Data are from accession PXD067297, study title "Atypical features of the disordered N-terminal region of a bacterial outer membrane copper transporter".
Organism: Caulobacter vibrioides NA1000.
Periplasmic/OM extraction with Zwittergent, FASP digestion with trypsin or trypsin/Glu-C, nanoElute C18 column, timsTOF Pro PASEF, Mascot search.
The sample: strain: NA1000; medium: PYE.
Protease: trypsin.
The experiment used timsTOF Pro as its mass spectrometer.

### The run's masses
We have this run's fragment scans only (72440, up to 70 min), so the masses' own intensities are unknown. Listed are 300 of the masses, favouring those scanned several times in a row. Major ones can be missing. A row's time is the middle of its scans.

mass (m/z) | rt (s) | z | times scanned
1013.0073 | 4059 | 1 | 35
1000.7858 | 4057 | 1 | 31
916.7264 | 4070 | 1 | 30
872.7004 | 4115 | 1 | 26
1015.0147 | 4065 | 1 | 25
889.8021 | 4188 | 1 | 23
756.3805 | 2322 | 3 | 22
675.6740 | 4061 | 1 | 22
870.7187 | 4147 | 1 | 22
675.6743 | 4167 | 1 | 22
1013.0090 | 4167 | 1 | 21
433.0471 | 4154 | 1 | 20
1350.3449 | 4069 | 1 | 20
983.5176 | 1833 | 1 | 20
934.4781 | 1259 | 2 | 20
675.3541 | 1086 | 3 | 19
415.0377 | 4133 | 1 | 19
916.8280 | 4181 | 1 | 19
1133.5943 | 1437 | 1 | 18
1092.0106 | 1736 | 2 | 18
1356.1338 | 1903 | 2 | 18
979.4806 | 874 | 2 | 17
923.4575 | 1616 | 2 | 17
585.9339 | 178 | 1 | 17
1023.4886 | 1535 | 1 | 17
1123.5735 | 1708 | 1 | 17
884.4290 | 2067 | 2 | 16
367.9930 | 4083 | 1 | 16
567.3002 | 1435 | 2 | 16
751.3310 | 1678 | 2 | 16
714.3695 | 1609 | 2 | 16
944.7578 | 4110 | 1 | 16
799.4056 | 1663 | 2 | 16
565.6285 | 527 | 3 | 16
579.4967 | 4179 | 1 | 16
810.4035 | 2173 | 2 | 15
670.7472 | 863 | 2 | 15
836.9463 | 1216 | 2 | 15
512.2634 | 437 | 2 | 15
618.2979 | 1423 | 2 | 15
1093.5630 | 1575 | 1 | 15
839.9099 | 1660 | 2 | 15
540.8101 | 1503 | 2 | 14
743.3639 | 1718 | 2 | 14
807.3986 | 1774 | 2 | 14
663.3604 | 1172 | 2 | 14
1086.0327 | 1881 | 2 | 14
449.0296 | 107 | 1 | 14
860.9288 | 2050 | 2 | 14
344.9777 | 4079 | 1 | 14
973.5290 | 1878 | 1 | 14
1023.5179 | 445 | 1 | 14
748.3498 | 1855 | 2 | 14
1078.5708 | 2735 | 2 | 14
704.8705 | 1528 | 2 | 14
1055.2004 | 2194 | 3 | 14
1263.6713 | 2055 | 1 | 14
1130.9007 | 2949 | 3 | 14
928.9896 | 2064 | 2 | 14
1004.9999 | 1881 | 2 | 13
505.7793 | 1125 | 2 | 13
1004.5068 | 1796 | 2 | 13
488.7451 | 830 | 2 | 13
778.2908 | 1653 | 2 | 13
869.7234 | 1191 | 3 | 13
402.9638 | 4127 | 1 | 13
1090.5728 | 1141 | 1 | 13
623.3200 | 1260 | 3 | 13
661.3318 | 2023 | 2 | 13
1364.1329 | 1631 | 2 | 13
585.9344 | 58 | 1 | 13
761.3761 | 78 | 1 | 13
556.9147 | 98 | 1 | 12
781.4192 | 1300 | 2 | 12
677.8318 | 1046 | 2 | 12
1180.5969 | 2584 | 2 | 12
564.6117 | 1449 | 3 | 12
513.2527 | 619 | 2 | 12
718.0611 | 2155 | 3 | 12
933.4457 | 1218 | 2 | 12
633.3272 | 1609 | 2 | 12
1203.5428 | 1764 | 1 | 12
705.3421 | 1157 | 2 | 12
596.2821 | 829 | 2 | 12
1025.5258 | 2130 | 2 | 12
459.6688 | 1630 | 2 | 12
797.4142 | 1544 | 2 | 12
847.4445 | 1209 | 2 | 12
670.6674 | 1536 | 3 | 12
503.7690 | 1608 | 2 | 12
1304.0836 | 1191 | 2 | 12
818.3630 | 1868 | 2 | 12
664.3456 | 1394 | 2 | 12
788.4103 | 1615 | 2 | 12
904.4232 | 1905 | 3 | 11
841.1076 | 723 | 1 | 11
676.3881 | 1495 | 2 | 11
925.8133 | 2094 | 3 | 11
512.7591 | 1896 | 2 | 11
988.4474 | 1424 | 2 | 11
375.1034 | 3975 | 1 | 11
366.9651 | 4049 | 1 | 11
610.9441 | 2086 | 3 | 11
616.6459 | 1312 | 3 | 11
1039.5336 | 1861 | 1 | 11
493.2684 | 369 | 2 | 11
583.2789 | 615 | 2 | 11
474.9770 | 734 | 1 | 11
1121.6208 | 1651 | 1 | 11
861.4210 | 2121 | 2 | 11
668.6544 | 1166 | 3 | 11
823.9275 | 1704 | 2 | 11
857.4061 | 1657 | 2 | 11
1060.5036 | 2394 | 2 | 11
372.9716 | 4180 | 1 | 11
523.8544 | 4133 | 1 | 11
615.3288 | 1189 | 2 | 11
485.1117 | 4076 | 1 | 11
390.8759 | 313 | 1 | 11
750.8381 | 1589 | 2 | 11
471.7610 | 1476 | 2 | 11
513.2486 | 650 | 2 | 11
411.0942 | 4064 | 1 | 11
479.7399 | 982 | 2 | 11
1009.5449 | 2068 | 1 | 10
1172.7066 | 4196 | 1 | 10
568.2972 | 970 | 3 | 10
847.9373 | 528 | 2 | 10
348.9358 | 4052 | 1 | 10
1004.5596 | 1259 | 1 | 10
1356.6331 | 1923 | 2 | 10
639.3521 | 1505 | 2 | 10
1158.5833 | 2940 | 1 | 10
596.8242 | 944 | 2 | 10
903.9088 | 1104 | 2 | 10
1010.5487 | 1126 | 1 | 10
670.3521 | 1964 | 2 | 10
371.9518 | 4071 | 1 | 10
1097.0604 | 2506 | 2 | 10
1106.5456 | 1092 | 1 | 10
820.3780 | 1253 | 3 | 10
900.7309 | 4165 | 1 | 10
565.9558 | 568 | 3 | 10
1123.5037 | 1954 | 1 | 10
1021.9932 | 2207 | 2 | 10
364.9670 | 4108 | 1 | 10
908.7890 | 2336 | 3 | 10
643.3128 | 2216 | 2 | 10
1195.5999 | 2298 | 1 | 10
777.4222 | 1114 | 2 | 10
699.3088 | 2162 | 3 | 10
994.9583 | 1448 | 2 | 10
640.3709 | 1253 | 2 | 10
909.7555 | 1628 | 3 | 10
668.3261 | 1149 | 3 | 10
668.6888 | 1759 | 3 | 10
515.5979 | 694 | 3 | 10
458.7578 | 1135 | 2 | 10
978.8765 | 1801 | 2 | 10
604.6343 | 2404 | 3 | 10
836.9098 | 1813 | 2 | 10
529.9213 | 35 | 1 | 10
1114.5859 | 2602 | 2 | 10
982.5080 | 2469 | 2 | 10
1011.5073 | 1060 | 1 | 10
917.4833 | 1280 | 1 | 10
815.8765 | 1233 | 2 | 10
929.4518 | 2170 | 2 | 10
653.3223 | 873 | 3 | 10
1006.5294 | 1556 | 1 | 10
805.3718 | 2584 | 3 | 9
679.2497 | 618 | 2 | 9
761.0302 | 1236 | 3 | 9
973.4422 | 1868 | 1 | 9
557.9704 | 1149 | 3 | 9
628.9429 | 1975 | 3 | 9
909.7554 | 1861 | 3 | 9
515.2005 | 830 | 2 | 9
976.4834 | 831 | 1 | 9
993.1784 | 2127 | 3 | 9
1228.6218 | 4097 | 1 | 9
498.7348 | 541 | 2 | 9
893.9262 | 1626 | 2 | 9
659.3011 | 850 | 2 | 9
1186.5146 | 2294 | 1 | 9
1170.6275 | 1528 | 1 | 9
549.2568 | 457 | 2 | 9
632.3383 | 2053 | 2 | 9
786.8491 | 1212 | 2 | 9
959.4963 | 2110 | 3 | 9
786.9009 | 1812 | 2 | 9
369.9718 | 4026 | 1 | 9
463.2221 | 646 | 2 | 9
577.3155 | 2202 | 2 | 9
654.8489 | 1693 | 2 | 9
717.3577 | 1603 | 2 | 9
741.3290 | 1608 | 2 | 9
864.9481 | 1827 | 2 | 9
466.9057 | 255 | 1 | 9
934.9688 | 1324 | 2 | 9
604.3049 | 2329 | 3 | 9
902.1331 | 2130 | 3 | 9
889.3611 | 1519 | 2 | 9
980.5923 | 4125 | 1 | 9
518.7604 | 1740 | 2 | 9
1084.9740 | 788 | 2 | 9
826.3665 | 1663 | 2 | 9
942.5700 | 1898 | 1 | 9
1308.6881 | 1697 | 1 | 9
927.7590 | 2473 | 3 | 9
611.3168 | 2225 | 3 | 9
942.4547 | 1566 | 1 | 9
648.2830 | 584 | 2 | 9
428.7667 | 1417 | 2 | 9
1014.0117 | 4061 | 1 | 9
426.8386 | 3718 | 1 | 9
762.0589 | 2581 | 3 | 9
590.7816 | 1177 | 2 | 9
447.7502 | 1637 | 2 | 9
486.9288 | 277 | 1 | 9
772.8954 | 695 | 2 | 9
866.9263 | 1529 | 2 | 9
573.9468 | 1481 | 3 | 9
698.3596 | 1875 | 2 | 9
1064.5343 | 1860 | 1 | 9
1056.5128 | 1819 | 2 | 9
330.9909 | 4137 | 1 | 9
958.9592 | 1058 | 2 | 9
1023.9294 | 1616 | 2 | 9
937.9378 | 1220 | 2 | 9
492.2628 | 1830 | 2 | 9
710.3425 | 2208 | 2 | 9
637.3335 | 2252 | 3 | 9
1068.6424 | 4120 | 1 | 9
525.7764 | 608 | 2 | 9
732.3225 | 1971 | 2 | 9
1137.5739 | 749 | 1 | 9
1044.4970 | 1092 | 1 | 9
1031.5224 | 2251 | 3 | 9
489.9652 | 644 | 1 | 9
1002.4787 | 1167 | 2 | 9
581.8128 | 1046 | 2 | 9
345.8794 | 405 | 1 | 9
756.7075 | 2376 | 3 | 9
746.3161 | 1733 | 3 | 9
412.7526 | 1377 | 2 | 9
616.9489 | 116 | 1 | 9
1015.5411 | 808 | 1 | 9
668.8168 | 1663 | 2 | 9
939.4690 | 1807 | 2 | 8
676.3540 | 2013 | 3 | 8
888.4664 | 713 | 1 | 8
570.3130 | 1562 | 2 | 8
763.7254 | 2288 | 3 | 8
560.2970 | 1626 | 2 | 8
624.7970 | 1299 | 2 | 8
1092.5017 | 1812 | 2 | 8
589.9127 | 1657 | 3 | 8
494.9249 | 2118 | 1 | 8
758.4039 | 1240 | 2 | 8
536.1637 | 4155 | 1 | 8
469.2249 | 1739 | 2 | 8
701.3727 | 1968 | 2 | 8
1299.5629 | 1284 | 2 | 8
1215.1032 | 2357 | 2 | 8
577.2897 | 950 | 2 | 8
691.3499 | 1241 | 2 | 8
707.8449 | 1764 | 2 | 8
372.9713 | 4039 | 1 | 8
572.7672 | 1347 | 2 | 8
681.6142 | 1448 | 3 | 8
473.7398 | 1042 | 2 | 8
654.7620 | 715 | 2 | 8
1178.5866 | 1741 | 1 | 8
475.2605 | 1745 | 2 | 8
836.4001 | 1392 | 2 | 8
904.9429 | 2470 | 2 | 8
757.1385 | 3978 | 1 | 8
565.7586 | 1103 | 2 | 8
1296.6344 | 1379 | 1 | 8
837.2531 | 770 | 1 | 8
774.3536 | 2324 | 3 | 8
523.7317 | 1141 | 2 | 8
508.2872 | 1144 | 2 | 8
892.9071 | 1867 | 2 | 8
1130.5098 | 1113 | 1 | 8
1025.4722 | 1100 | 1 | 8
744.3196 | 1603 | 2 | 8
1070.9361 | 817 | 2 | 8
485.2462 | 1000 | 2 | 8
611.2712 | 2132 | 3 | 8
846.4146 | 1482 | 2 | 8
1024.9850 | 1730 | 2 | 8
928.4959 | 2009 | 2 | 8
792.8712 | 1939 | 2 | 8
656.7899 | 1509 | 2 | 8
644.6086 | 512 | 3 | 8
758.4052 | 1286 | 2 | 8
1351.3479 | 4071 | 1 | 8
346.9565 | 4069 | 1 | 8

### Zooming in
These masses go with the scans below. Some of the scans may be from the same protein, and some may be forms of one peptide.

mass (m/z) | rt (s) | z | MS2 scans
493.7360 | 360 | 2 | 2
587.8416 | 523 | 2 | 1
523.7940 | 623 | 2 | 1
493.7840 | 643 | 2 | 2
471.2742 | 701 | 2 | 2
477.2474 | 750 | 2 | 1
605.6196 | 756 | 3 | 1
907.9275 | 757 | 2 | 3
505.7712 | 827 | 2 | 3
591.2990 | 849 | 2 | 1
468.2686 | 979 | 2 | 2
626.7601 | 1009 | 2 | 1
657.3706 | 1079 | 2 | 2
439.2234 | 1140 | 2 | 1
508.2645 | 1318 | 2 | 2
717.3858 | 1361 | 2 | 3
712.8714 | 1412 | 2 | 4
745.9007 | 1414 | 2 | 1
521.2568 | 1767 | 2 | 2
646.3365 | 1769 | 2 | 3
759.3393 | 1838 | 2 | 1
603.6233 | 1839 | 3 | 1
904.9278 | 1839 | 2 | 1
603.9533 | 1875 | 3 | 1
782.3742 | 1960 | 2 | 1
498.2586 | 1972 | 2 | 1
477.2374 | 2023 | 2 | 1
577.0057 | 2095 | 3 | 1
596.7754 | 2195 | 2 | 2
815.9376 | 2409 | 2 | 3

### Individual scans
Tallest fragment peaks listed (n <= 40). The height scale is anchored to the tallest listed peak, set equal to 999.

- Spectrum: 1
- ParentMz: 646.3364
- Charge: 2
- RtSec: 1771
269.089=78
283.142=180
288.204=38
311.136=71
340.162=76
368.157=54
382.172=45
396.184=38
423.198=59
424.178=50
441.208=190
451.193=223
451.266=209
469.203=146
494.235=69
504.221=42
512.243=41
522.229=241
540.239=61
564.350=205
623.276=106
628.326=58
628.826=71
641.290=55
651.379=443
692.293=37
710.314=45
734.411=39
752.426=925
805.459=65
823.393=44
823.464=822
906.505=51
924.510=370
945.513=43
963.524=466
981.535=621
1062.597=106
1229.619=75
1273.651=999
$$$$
Top hit: QLIEGTAAEFGR
Chance of being right: 0.60
Other candidates: anything else, probability 0.40
From: D-xylose 1-dehydrogenase (CCNA_03279, A0A0H3CBY5), if the peptide is right
Peak labels: 396.18 -> y8-NH3^2

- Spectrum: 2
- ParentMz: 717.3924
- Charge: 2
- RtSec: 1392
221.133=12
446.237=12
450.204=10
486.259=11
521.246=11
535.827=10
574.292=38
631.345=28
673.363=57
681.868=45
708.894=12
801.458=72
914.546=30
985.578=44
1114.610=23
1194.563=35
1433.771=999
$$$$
Top hit: ATFEALKVQSSPR
Chance of being right: 0.99
From: Small ribosomal subunit protein uS5 (rpsE, B8H4F1)
Peak labels: 1433.77 -> parent, 801.46 -> y7, 673.36 -> y6, 681.87 -> y12^2, 985.58 -> y9, 574.29 -> y5, 914.55 -> y8, 631.35 -> y11^2, 1114.61 -> y10, 446.24 -> y4, 486.26 -> b9-NH3^2

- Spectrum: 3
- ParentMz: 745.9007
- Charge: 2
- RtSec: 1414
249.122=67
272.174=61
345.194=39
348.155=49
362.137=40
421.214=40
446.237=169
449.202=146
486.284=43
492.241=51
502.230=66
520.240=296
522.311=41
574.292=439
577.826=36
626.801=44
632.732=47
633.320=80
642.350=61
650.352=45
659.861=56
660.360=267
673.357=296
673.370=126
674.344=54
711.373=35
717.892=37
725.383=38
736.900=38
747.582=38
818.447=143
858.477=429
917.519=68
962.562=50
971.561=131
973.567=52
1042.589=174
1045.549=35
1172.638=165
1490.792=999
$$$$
Compared with scan 2, the neutral mass is about 57.02 Da heavier. Recurring here: that scan's y4, y5 and y6. Shifted by that mass, divided by the ion's charge: scan 2's y7 to 858.48, y8 to 971.56, y9 to 1042.59, y11^2 to 659.86.
Top hit: ATFEALK[+57.0215]VQSSPR
Chance of being right: 0.90
From: Small ribosomal subunit protein uS5 (rpsE, B8H4F1)
Peak labels: 1490.79 -> parent, 574.29 -> y5, 858.48 -> y7, 520.24 -> b5, 673.36 -> y6, 1042.59 -> y9, 446.24 -> y4, 449.20 -> b4, 818.45 -> b7, 971.56 -> y8, 633.32 -> b6, 917.52 -> b8, 249.12 -> internal-TF, 502.23 -> b5-H2O, 272.17 -> y2, 659.86 -> y11^2, 492.24 -> a5, 348.16 -> internal-FEA, 486.28 -> y8^2, 736.90 -> parent-H2O^2, 1045.55 -> b9

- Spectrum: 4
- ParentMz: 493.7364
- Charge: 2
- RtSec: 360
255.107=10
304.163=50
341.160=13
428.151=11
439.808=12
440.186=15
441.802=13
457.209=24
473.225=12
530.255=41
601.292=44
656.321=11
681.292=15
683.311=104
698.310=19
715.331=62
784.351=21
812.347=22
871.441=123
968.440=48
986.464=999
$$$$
Top hit: DRNAPEER
Chance of being right: 0.99
From: Small ribosomal subunit protein uS5 (rpsE, B8H4F1)
Peak labels: 986.46 -> parent, 871.44 -> y7, 683.31 -> b6, 715.33 -> y6, 304.16 -> y2, 601.29 -> y5, 530.26 -> y4, 457.21 -> b4, 812.35 -> b7, 784.35 -> a7, 698.31 -> y6-NH3, 440.19 -> b4-NH3, 255.11 -> b2-NH3

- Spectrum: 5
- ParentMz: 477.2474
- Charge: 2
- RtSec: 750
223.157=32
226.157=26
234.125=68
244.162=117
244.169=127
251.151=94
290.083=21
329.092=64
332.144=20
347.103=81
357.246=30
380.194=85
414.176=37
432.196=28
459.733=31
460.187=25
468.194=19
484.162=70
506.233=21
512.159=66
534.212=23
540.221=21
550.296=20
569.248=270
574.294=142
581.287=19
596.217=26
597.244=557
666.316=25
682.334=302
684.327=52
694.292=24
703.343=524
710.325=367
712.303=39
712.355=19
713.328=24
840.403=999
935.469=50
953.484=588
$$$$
Top hit: LHEC[+57.0215]GLPK
Chance of being right: 0.99
From: DNA-directed RNA polymerase subunit beta' (rpoC, Q9AAU1)
Peak labels: 840.40 -> y7, 953.48 -> parent, 597.24 -> b5, 703.34 -> y6, 710.33 -> b6, 682.33 -> a6, 569.25 -> a5, 574.29 -> y5, 244.17 -> y2, 251.15 -> b2, 380.19 -> b3, 347.10 -> internal-EC[+57.0215]G, 484.16 -> internal-HEC[+57.0215]G, 329.09 -> internal-EC[+57.0215]G-H2O, 223.16 -> a2, 357.25 -> y3, 226.16 -> y2-H2O, 460.19 -> internal-EC[+57.0215]GL, 540.22 -> b4

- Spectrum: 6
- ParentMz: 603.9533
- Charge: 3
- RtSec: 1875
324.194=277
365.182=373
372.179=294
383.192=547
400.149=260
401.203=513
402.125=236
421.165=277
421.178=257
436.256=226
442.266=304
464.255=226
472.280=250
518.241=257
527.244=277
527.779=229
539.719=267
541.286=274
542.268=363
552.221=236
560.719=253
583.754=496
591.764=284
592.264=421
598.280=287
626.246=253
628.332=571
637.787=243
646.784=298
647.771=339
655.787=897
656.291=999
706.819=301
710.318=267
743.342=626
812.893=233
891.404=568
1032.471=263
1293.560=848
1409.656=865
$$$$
Top hit: EGLTVQEYFN[+0.9840]STHGAR
Chance of being right: 0.65
Other candidates: anything else, probability 0.35
From: DNA-directed RNA polymerase subunit beta' (rpoC, Q9AAU1), if the peptide is right
Peak labels: 656.29 -> y11^2 isotope, 655.79 -> y11^2, 1409.66 -> y12, 1293.56 -> y11-NH3, 743.34 -> y7, 628.33 -> b6, 383.19 -> b4-H2O, 401.20 -> b4, 442.27 -> internal-LTVQ, 646.78 -> y11-H2O^2, 372.18 -> y7^2, 598.28 -> parent-NH3^3, 591.76 -> y10^2, 527.24 -> y9^2, 541.29 -> y5, 518.24 -> y9-H2O^2

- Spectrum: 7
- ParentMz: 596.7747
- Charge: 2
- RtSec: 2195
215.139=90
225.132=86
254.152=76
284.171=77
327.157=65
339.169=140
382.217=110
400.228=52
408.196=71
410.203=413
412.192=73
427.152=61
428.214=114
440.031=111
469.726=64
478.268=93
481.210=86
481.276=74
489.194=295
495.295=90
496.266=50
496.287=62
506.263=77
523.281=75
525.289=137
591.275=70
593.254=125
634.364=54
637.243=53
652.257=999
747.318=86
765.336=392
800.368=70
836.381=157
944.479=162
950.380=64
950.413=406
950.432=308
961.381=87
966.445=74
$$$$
Top hit: EINAIYMMAH
Chance of being right: 0.99
From: DNA-directed RNA polymerase subunit beta' (rpoC, Q9AAU1)
Peak labels: 652.26 -> y5, 410.20 -> b4-H2O, 950.41 -> y8, 765.34 -> y6, 489.19 -> y4, 836.38 -> y7, 339.17 -> b3-H2O, 428.21 -> b4, 215.14 -> a2, 523.28 -> b5-H2O, 966.45 -> b8, 408.20 -> internal-IYM

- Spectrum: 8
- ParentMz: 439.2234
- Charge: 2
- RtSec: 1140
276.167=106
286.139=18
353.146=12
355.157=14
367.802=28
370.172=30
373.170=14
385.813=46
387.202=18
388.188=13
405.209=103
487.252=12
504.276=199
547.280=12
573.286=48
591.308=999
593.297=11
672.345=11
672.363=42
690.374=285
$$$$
Top hit: unidentified

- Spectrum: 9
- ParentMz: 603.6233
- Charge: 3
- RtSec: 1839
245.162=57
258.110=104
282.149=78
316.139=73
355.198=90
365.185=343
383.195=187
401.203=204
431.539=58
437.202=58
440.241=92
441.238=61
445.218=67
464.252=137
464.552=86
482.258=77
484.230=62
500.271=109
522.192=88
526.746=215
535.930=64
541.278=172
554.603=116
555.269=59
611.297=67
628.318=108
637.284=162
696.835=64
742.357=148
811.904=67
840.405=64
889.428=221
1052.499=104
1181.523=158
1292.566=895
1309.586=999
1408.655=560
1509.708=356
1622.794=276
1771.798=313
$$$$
Top hit: EGLTVQEYFNSTHGAR
Chance of being right: 0.99
From: DNA-directed RNA polymerase subunit beta' (rpoC, Q9AAU1)
Peak labels: 1309.59 -> y11, 1292.57 -> y11-NH3, 1408.66 -> y12, 1509.71 -> y13, 1622.79 -> y14, 889.43 -> y8, 526.75 -> y9^2, 401.20 -> b4, 383.20 -> b4-H2O, 541.28 -> y5, 1181.52 -> y10, 742.36 -> y7, 500.27 -> b5, 628.32 -> b6, 258.11 -> internal-QE, 1052.50 -> y9, 440.24 -> y4, 282.15 -> b3-H2O, 482.26 -> b5-H2O, 611.30 -> b6-NH3, 811.90 -> y14^2, 445.22 -> y8^2, 840.41 -> y15^2

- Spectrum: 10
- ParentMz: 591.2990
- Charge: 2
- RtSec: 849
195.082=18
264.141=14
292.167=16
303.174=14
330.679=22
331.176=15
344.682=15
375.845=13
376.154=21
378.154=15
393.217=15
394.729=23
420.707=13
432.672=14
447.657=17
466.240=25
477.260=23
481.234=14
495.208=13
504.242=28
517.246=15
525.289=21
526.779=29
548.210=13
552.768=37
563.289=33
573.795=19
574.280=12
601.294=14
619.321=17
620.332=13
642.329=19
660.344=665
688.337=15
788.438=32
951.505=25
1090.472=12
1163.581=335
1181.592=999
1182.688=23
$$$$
Top hit: ETYKPPYGAR
Chance of being right: 0.99
From: DNA-directed RNA polymerase subunit beta' (rpoC, Q9AAU1)
Peak labels: 1181.59 -> parent, 660.34 -> y6, 563.29 -> y5, 788.44 -> y7, 526.78 -> y9^2, 504.24 -> b9^2, 951.51 -> y8, 466.24 -> y4, 394.73 -> y7^2, 330.68 -> y6^2, 376.15 -> b3-H2O, 303.17 -> y3, 601.29 -> b5-H2O

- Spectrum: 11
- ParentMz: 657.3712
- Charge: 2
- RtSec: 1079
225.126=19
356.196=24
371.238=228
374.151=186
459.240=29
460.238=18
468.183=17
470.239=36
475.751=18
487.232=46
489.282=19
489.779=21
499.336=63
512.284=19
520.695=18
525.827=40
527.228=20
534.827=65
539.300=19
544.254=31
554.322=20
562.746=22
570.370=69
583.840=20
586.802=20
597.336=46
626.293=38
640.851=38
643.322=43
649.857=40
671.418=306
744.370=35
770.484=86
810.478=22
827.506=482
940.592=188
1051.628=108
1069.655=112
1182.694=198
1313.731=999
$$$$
Top hit: MNQLGVTAKPVR
Chance of being right: 0.99
From: D-xylose 1-dehydrogenase (CCNA_03279, A0A0H3CBY5)
Peak labels: 1313.73 -> parent, 827.51 -> y8, 671.42 -> y6, 371.24 -> y3, 1182.69 -> y11, 940.59 -> y9, 374.15 -> b3, 1051.63 -> y10-NH3, 770.48 -> y7, 570.37 -> y5, 534.83 -> y10^2, 499.34 -> y4, 487.23 -> b4, 643.32 -> b6, 525.83 -> y10-H2O^2, 626.29 -> b6-NH3, 744.37 -> b7, 544.25 -> b5, 459.24 -> a4, 810.48 -> y8-NH3, 527.23 -> b5-NH3

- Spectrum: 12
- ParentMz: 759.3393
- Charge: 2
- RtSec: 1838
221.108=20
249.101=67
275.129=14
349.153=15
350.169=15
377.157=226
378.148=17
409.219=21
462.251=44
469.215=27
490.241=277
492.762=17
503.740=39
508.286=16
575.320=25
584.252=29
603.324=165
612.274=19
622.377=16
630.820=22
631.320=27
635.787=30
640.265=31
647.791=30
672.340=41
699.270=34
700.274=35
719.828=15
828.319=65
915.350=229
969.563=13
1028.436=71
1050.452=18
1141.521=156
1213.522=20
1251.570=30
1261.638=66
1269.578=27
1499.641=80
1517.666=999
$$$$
Top hit: [-17.0265]-QHQLLSEDDYMR
Chance of being right: 0.99
From: DNA-directed RNA polymerase subunit beta' (rpoC, Q9AAU1)
Peak labels: 1517.67 -> parent, 490.24 -> b4, 915.35 -> y7, 377.16 -> b3, 603.32 -> b5, 1141.52 -> y9, 1028.44 -> y8, 249.10 -> b2, 828.32 -> y6, 672.34 -> b6-H2O, 699.27 -> y5, 1251.57 -> y10-H2O, 584.25 -> y4, 1269.58 -> y10

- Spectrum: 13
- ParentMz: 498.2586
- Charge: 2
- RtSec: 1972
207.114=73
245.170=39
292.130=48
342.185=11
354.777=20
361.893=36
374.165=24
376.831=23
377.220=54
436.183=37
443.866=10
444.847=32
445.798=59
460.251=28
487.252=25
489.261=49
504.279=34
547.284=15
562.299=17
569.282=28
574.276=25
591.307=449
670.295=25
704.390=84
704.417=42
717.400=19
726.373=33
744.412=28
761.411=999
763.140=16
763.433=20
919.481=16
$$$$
Top hit: SFGLSLTDR
Chance of being right: 0.99
From: Transporter, major facilitator superfamily (CCNA_00339, A0A0H3C6K2)
Peak labels: 761.41 -> y7, 591.31 -> y5, 704.39 -> y6, 207.11 -> a2, 292.13 -> b3, 504.28 -> y4, 487.25 -> y4-NH3, 574.28 -> y5-NH3, 374.17 -> y3-NH3

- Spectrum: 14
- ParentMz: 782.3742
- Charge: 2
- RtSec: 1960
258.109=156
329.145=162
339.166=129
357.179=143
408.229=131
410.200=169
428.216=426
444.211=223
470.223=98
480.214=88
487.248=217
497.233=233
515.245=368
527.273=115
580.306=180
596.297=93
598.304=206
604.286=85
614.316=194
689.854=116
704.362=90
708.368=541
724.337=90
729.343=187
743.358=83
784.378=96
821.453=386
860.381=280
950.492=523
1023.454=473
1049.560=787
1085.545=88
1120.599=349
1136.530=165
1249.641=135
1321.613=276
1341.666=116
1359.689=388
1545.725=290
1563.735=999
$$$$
Relative to scan 7, this peptide measures about 371.20 Da heavier. Recurring here: scan 7's b4. Shifted by that mass: that scan's y4 to 860.38 (y8 here), y5 to 1023.45 (y9 here), y6 to 1136.53 (y10 here), y8 to 1321.61 (y12 here).
Top hit: EINAIYMMAHSGAR
Chance of being right: 0.99
From: DNA-directed RNA polymerase subunit beta' (rpoC, Q9AAU1)
Peak labels: 1563.74 -> parent, 1023.45 -> y9, 428.22 -> b4, 860.38 -> y8, 1321.61 -> y12, 598.30 -> y6, 729.34 -> y7, 580.31 -> y6-H2O, 410.20 -> b4-H2O, 1136.53 -> y10, 357.18 -> b3, 339.17 -> b3-H2O, 527.27 -> y5, 704.36 -> b6, 604.29 -> y11^2

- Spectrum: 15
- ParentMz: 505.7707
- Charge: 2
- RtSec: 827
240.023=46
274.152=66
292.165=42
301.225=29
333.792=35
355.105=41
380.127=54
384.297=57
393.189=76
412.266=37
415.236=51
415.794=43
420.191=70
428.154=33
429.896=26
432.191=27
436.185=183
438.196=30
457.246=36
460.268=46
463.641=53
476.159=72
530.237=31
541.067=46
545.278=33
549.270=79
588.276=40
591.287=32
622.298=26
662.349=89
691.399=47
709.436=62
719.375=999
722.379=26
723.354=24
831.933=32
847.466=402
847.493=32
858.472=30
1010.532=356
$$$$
Top hit: YKGIIC[+57.0215]EK
Chance of being right: 0.99
From: DNA-directed RNA polymerase subunit beta' (rpoC, Q9AAU1)
Peak labels: 719.38 -> y6, 847.47 -> y7, 1010.53 -> parent, 436.19 -> y3, 662.35 -> y5, 549.27 -> y4, 274.15 -> b2-H2O, 415.24 -> y7-H2O^2, 292.17 -> b2

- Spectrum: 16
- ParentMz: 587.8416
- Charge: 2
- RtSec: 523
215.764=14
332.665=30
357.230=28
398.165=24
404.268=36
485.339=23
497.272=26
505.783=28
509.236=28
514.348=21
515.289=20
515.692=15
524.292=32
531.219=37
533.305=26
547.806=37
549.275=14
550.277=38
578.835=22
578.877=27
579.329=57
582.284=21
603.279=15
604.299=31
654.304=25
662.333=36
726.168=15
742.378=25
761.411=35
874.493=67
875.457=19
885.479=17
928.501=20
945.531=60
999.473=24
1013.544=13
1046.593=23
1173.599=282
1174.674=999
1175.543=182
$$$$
Top hit: KTAIVEETRK
Chance of being right: 0.99
From: DNA-directed RNA polymerase subunit beta' (rpoC, Q9AAU1)
Peak labels: 1174.67 -> parent, 874.49 -> y7, 945.53 -> y8, 579.33 -> parent-NH3^2, 404.27 -> y3, 761.41 -> y6, 505.78 -> b9-H2O^2, 533.31 -> y4, 1046.59 -> y9, 578.84 -> parent-H2O^2, 515.29 -> y4-H2O, 928.50 -> y8-NH3

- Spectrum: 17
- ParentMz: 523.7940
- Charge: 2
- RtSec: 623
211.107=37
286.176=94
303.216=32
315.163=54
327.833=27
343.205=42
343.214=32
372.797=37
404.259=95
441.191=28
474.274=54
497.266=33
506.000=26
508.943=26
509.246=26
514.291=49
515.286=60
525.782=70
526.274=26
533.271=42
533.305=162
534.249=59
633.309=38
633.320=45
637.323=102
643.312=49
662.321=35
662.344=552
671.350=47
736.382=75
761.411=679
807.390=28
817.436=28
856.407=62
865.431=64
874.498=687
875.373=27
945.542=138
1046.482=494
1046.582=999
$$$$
Against scan 16, the neutral mass is about 128.10 Da lighter. Shared peaks include that scan's y3, y4, y6, y7 and y8.
Top hit: TAIVEETRK
Chance of being right: 0.99
From: DNA-directed RNA polymerase subunit beta' (rpoC, Q9AAU1)
Peak labels: 1046.58 -> parent, 874.50 -> y7, 761.41 -> y6, 662.34 -> y5, 533.31 -> y4, 945.54 -> y8, 404.26 -> y3, 286.18 -> b3, 515.29 -> parent-NH3^2, 514.29 -> b5, 303.22 -> y2

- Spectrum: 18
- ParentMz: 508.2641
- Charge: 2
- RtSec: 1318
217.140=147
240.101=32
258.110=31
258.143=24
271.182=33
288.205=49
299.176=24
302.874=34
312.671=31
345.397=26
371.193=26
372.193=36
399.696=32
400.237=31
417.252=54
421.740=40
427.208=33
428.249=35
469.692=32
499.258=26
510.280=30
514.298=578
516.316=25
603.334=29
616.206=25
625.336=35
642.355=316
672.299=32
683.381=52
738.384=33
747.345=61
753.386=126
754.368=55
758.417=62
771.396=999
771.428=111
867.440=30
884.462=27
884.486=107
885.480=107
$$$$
Top hit: MIEQPELR
Chance of being right: 0.99
From: Serine palmitoyltransferase (spt, A0A0H3C7E9)
Peak labels: 771.40 -> y6, 514.30 -> y4, 642.36 -> y5, 217.14 -> a2, 753.39 -> y6-H2O, 884.49 -> y7, 754.37 -> y6-NH3, 417.25 -> y3, 288.21 -> y2, 625.34 -> y5-NH3, 258.11 -> internal-EQ, 312.67 -> y5-H2O^2, 867.44 -> y7-NH3, 371.19 -> internal-IEQ, 499.26 -> parent-H2O^2

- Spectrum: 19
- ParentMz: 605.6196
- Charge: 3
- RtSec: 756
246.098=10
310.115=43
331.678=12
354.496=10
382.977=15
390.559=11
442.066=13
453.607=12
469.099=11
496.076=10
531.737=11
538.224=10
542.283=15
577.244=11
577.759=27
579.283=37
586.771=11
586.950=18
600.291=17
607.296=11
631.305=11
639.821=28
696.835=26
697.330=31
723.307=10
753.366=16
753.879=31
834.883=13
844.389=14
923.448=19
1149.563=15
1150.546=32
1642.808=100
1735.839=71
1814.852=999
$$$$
Top hit: GDHLDKPEFDKEQEK
Chance of being right: 0.99
From: DNA-directed RNA polymerase subunit beta' (rpoC, Q9AAU1)
Peak labels: 1814.85 -> parent, 1642.81 -> y13, 310.12 -> b3, 697.33 -> b12-H2O^2, 577.76 -> b10^2, 696.84 -> y11^2, 923.45 -> y7, 834.88 -> b14^2, 538.22 -> b5

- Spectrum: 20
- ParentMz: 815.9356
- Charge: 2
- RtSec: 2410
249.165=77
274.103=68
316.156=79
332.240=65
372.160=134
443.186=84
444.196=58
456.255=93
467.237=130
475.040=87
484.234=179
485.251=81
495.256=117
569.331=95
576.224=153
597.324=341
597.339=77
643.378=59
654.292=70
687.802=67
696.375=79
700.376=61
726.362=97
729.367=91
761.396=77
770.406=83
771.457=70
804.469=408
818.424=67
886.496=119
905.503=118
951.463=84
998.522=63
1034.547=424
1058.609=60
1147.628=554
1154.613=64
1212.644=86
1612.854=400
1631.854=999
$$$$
Top hit: PSGEIIETPIVSNFK
Chance of being right: 0.90
From: DNA-directed RNA polymerase subunit beta' (rpoC, Q9AAU1)
Peak labels: 1147.63 -> y10, 1034.55 -> y9, 804.47 -> y7, 597.32 -> b6, 484.23 -> b5, 905.50 -> y8, 495.26 -> y4, 726.36 -> b7, 274.10 -> internal-SGE

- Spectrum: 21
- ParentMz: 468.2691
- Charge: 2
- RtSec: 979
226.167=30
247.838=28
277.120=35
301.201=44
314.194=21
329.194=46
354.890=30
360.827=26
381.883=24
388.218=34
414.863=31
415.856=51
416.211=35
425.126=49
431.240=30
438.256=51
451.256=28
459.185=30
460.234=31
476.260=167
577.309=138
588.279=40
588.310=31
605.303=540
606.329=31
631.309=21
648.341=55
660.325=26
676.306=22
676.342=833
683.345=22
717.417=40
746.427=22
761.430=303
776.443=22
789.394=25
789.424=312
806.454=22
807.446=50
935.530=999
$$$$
Top hit: RATFEALK
Chance of being right: 0.95
From: Small ribosomal subunit protein uS5 (rpsE, B8H4F1)
Peak labels: 935.53 -> parent, 676.34 -> b6, 605.30 -> b5, 789.42 -> b7, 761.43 -> a7, 476.26 -> b4, 577.31 -> a5, 648.34 -> a6, 329.19 -> b3, 301.20 -> a3, 588.28 -> b5-NH3, 277.12 -> internal-FE

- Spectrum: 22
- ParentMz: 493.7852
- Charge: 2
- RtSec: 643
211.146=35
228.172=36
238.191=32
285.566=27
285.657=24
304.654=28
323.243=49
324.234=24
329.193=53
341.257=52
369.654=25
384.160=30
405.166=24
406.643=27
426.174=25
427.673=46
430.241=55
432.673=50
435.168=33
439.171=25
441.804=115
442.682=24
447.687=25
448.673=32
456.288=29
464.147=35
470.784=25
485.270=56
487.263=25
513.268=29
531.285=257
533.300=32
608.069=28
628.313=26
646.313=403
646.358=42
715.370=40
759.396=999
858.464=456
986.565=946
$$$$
Top hit: KVIDTTPGR
Chance of being right: 0.99
From: DNA-directed RNA polymerase subunit beta' (rpoC, Q9AAU1)
Peak labels: 759.40 -> y7, 986.57 -> parent, 858.46 -> y8, 646.31 -> y6, 531.29 -> y5, 485.27 -> parent-NH3^2, 430.24 -> y4, 329.19 -> y3, 341.26 -> b3, 323.24 -> b3-H2O, 228.17 -> b2, 211.15 -> b2-NH3, 456.29 -> b4, 513.27 -> y5-H2O, 628.31 -> y6-H2O, 324.23 -> b3-NH3

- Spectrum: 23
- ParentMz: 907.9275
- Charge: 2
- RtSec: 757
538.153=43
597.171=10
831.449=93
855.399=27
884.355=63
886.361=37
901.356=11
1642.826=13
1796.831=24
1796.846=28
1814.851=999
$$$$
Top hit: GDHLDKPEFDKEQEK
Chance of being right: 0.60
Other candidates: anything else, probability 0.40
From: DNA-directed RNA polymerase subunit beta' (rpoC, Q9AAU1), if the peptide is right
Peak labels: 1814.85 -> parent, 1642.83 -> y13

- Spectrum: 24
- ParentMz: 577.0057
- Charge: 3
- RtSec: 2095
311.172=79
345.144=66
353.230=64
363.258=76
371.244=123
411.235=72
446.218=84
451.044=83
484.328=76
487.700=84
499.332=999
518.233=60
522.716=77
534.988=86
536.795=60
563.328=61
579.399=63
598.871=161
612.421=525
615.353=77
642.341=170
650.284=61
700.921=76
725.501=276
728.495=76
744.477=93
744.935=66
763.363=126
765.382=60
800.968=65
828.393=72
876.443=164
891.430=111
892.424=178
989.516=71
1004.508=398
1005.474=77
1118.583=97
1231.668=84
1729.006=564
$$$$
Top hit: AGISFGKDDIIIPVRK
Chance of being right: 0.90
From: DNA-directed RNA polymerase subunit beta' (rpoC, Q9AAU1)
Peak labels: 499.33 -> y4, 1729.01 -> parent, 612.42 -> y5, 1004.51 -> b10, 725.50 -> y6, 598.87 -> y10^2, 891.43 -> b9, 446.22 -> b9^2, 311.17 -> b4-H2O, 363.26 -> y6^2, 700.92 -> y12^2, 800.97 -> y14^2, 353.23 -> internal-PVR

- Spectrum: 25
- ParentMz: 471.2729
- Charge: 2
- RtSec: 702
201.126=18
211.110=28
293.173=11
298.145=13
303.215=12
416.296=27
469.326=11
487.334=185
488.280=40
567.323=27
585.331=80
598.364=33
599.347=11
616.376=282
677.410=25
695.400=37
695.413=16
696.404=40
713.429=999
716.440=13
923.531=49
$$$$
Top hit: EVPEAIRK
Chance of being right: 0.99
From: Small ribosomal subunit protein uS5 (rpsE, B8H4F1)
Peak labels: 713.43 -> y6, 616.38 -> y5, 487.33 -> y4, 696.40 -> y6-NH3, 598.36 -> y5-H2O, 211.11 -> b2-H2O, 567.32 -> internal-PEAIR, 416.30 -> y3, 201.13 -> a2, 695.41 -> y6-H2O, 303.22 -> y2, 469.33 -> y4-H2O, 599.35 -> y5-NH3

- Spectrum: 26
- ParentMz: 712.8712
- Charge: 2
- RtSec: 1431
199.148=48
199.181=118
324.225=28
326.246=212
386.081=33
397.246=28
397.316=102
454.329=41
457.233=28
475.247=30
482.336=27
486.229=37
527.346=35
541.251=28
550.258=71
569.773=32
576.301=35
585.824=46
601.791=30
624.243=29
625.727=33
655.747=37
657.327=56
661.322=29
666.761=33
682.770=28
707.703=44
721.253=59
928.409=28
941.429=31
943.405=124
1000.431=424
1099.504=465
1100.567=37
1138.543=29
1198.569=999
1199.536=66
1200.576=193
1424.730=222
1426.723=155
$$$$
Top hit: not identified

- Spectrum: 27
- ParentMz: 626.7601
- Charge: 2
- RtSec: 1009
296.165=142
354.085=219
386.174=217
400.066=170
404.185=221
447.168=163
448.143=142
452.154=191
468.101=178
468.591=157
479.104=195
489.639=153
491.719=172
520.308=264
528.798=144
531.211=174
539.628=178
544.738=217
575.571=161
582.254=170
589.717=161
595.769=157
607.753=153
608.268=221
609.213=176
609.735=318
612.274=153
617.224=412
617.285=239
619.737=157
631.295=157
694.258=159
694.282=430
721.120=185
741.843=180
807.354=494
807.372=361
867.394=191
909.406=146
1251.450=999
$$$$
Top hit: DC[+57.0215]AVIAEM[+15.9949]DGR
Chance of being right: 0.60
Other candidates: anything else, probability 0.40
From: DNA-directed RNA polymerase subunit beta' (rpoC, Q9AAU1), if the peptide is right
Peak labels: 694.28 -> y6, 807.37 -> y7, 404.19 -> y7^2, 612.27 -> b6-H2O

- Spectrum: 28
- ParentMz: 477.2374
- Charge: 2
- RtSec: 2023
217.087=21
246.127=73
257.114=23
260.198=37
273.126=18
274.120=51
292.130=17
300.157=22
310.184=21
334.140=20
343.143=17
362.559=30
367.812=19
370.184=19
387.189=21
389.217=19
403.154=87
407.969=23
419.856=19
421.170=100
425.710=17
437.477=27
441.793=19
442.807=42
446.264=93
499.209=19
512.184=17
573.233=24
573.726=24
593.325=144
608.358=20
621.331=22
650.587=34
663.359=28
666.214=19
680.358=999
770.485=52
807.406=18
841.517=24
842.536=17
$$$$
Top hit: SWSFGEIK
Chance of being right: 0.98
From: DNA-directed RNA polymerase subunit beta' (rpoC, Q9AAU1)
Peak labels: 680.36 -> y6, 593.33 -> y5, 421.17 -> internal-SFGE, 446.26 -> y4, 246.13 -> a2, 274.12 -> b2, 260.20 -> y2, 300.16 -> internal-GEI, 334.14 -> internal-FGE, 292.13 -> internal-SFG, 343.14 -> b3-H2O

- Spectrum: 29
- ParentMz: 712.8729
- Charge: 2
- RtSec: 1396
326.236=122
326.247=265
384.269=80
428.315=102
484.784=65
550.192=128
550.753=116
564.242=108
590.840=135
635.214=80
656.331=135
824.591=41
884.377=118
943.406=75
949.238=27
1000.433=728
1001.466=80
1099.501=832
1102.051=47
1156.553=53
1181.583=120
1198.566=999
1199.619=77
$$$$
Top hit: LIVVEGIYSM[+15.9949]IGD
Chance of being right: 0.45
Other candidates: anything else, probability 0.55
From: Serine palmitoyltransferase (spt, A0A0H3C7E9), if the peptide is right
Peak labels: 1198.57 -> y11, 1099.50 -> y10, 1000.43 -> y9, 326.25 -> b3

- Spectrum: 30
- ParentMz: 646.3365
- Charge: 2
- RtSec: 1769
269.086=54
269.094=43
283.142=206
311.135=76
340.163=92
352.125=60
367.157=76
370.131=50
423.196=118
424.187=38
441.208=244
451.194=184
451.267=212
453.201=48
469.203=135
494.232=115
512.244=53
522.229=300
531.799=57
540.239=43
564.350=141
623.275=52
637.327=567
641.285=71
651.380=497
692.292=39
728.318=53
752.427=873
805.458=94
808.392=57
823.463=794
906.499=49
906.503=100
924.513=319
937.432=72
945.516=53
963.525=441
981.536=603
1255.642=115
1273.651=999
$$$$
Top hit: QLIEGTAAEFGR
Chance of being right: 0.60
Other candidates: anything else, probability 0.40
From: D-xylose 1-dehydrogenase (CCNA_03279, A0A0H3CBY5), if the peptide is right
Peak labels: 637.33 -> parent-H2O^2, 937.43 -> y9, 808.39 -> y8

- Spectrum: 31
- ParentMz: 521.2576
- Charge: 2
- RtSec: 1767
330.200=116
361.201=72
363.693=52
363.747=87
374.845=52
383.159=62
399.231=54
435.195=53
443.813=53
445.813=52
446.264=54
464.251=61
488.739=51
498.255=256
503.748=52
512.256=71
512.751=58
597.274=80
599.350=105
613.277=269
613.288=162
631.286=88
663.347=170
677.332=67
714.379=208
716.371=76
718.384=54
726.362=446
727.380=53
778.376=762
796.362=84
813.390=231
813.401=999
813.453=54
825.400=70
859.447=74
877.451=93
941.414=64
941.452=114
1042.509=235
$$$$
Top hit: DLSLDHWR
Chance of being right: 0.99
From: D-xylose 1-dehydrogenase (CCNA_03279, A0A0H3CBY5)
Peak labels: 813.40 -> y6, 726.36 -> y5, 498.26 -> y3, 613.29 -> y4, 796.36 -> y6-NH3, 361.20 -> y2, 512.26 -> parent-H2O^2, 512.75 -> parent-NH3^2, 363.69 -> y5^2

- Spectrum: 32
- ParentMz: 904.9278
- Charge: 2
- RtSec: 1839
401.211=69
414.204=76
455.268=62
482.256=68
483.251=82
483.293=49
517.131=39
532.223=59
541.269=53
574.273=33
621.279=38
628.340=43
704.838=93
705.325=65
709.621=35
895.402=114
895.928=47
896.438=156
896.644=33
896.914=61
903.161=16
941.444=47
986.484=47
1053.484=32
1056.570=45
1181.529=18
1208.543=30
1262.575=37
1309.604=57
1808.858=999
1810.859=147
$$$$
Top hit: EGLTVQEYFNSTHGAR
Chance of being right: 0.90
From: DNA-directed RNA polymerase subunit beta' (rpoC, Q9AAU1)
Peak labels: 896.44 -> parent-NH3^2, 704.84 -> y12^2, 401.21 -> b4, 482.26 -> b5-H2O, 1309.60 -> y11, 895.93 -> parent-H2O^2, 628.34 -> b6, 1181.53 -> b10

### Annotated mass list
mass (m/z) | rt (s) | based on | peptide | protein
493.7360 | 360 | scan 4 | DRNAPEER | rpsE
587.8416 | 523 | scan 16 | KTAIVEETRK | rpoC
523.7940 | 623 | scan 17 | TAIVEETRK | rpoC
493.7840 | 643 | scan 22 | KVIDTTPGR | rpoC
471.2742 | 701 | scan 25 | EVPEAIRK | rpsE
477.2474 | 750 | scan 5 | LHEC[+57.0215]GLPK | rpoC
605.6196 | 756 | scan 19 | GDHLDKPEFDKEQEK | rpoC
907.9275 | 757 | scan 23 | GDHLDKPEFDKEQEK (uncertain) | rpoC, if the peptide is right
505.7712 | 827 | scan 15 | YKGIIC[+57.0215]EK | rpoC
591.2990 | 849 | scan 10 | ETYKPPYGAR | rpoC
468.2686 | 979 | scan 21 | RATFEALK | rpsE
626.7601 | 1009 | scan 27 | DC[+57.0215]AVIAEM[+15.9949]DGR (uncertain) | rpoC, if the peptide is right
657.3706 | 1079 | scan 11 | MNQLGVTAKPVR | D-xylose 1-dehydrogenase (A0A0H3CBY5)
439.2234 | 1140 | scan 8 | unlabelled | -
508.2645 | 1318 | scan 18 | MIEQPELR | spt
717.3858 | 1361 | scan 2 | ATFEALKVQSSPR | rpsE
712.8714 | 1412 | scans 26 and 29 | LIVVEGIYSM[+15.9949]IGD (only a guess) | spt, if the peptide is right
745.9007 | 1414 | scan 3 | ATFEALK[+57.0215]VQSSPR | rpsE
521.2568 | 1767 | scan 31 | DLSLDHWR | D-xylose 1-dehydrogenase (A0A0H3CBY5)
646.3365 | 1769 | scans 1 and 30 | QLIEGTAAEFGR (uncertain) | D-xylose 1-dehydrogenase (A0A0H3CBY5), if the peptide is right
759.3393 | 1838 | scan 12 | [-17.0265]-QHQLLSEDDYMR | rpoC
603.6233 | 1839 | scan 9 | EGLTVQEYFNSTHGAR | rpoC
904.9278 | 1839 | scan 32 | EGLTVQEYFNSTHGAR | rpoC
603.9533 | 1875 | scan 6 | EGLTVQEYFN[+0.9840]STHGAR (uncertain) | rpoC, if the peptide is right
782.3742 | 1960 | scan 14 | EINAIYMMAHSGAR | rpoC
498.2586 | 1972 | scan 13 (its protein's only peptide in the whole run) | SFGLSLTDR | Transporter, major facilitator superfamily (A0A0H3C6K2) (rests on one peptide)
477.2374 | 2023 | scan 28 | SWSFGEIK | rpoC
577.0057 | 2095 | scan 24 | AGISFGKDDIIIPVRK | rpoC
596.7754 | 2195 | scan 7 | EINAIYMMAH | rpoC
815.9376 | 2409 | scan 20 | PSGEIIETPIVSNFK | rpoC

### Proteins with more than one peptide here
- Scans 2, 3, 4, 21 and 25: 4 peptides of Small ribosomal subunit protein uS5 (rpsE, B8H4F1). These scans cover residues 19-26, 75-82 and 159-172 of its 201 residues.
- Scans 5, 7, 9, 10, 12, 14, 15, 16, 17, 19, 20, 22, 24, 28 and 32: 14 peptides of DNA-directed RNA polymerase subunit beta' (rpoC, Q9AAU1). These scans cover residues 33-40, 81-88, 157-168, 365-372, 566-574, 635-659, 714-727, 746-776, 986-995 and 1273-1287 of its 1396 residues. Scans 6, 23 and 27 may belong here too.
- Scans 11 and 31: 2 peptides of D-xylose 1-dehydrogenase (CCNA_03279, A0A0H3CBY5). These scans cover residues 52-63 and 103-110 of its 278 residues. Scans 1 and 30 may belong here too.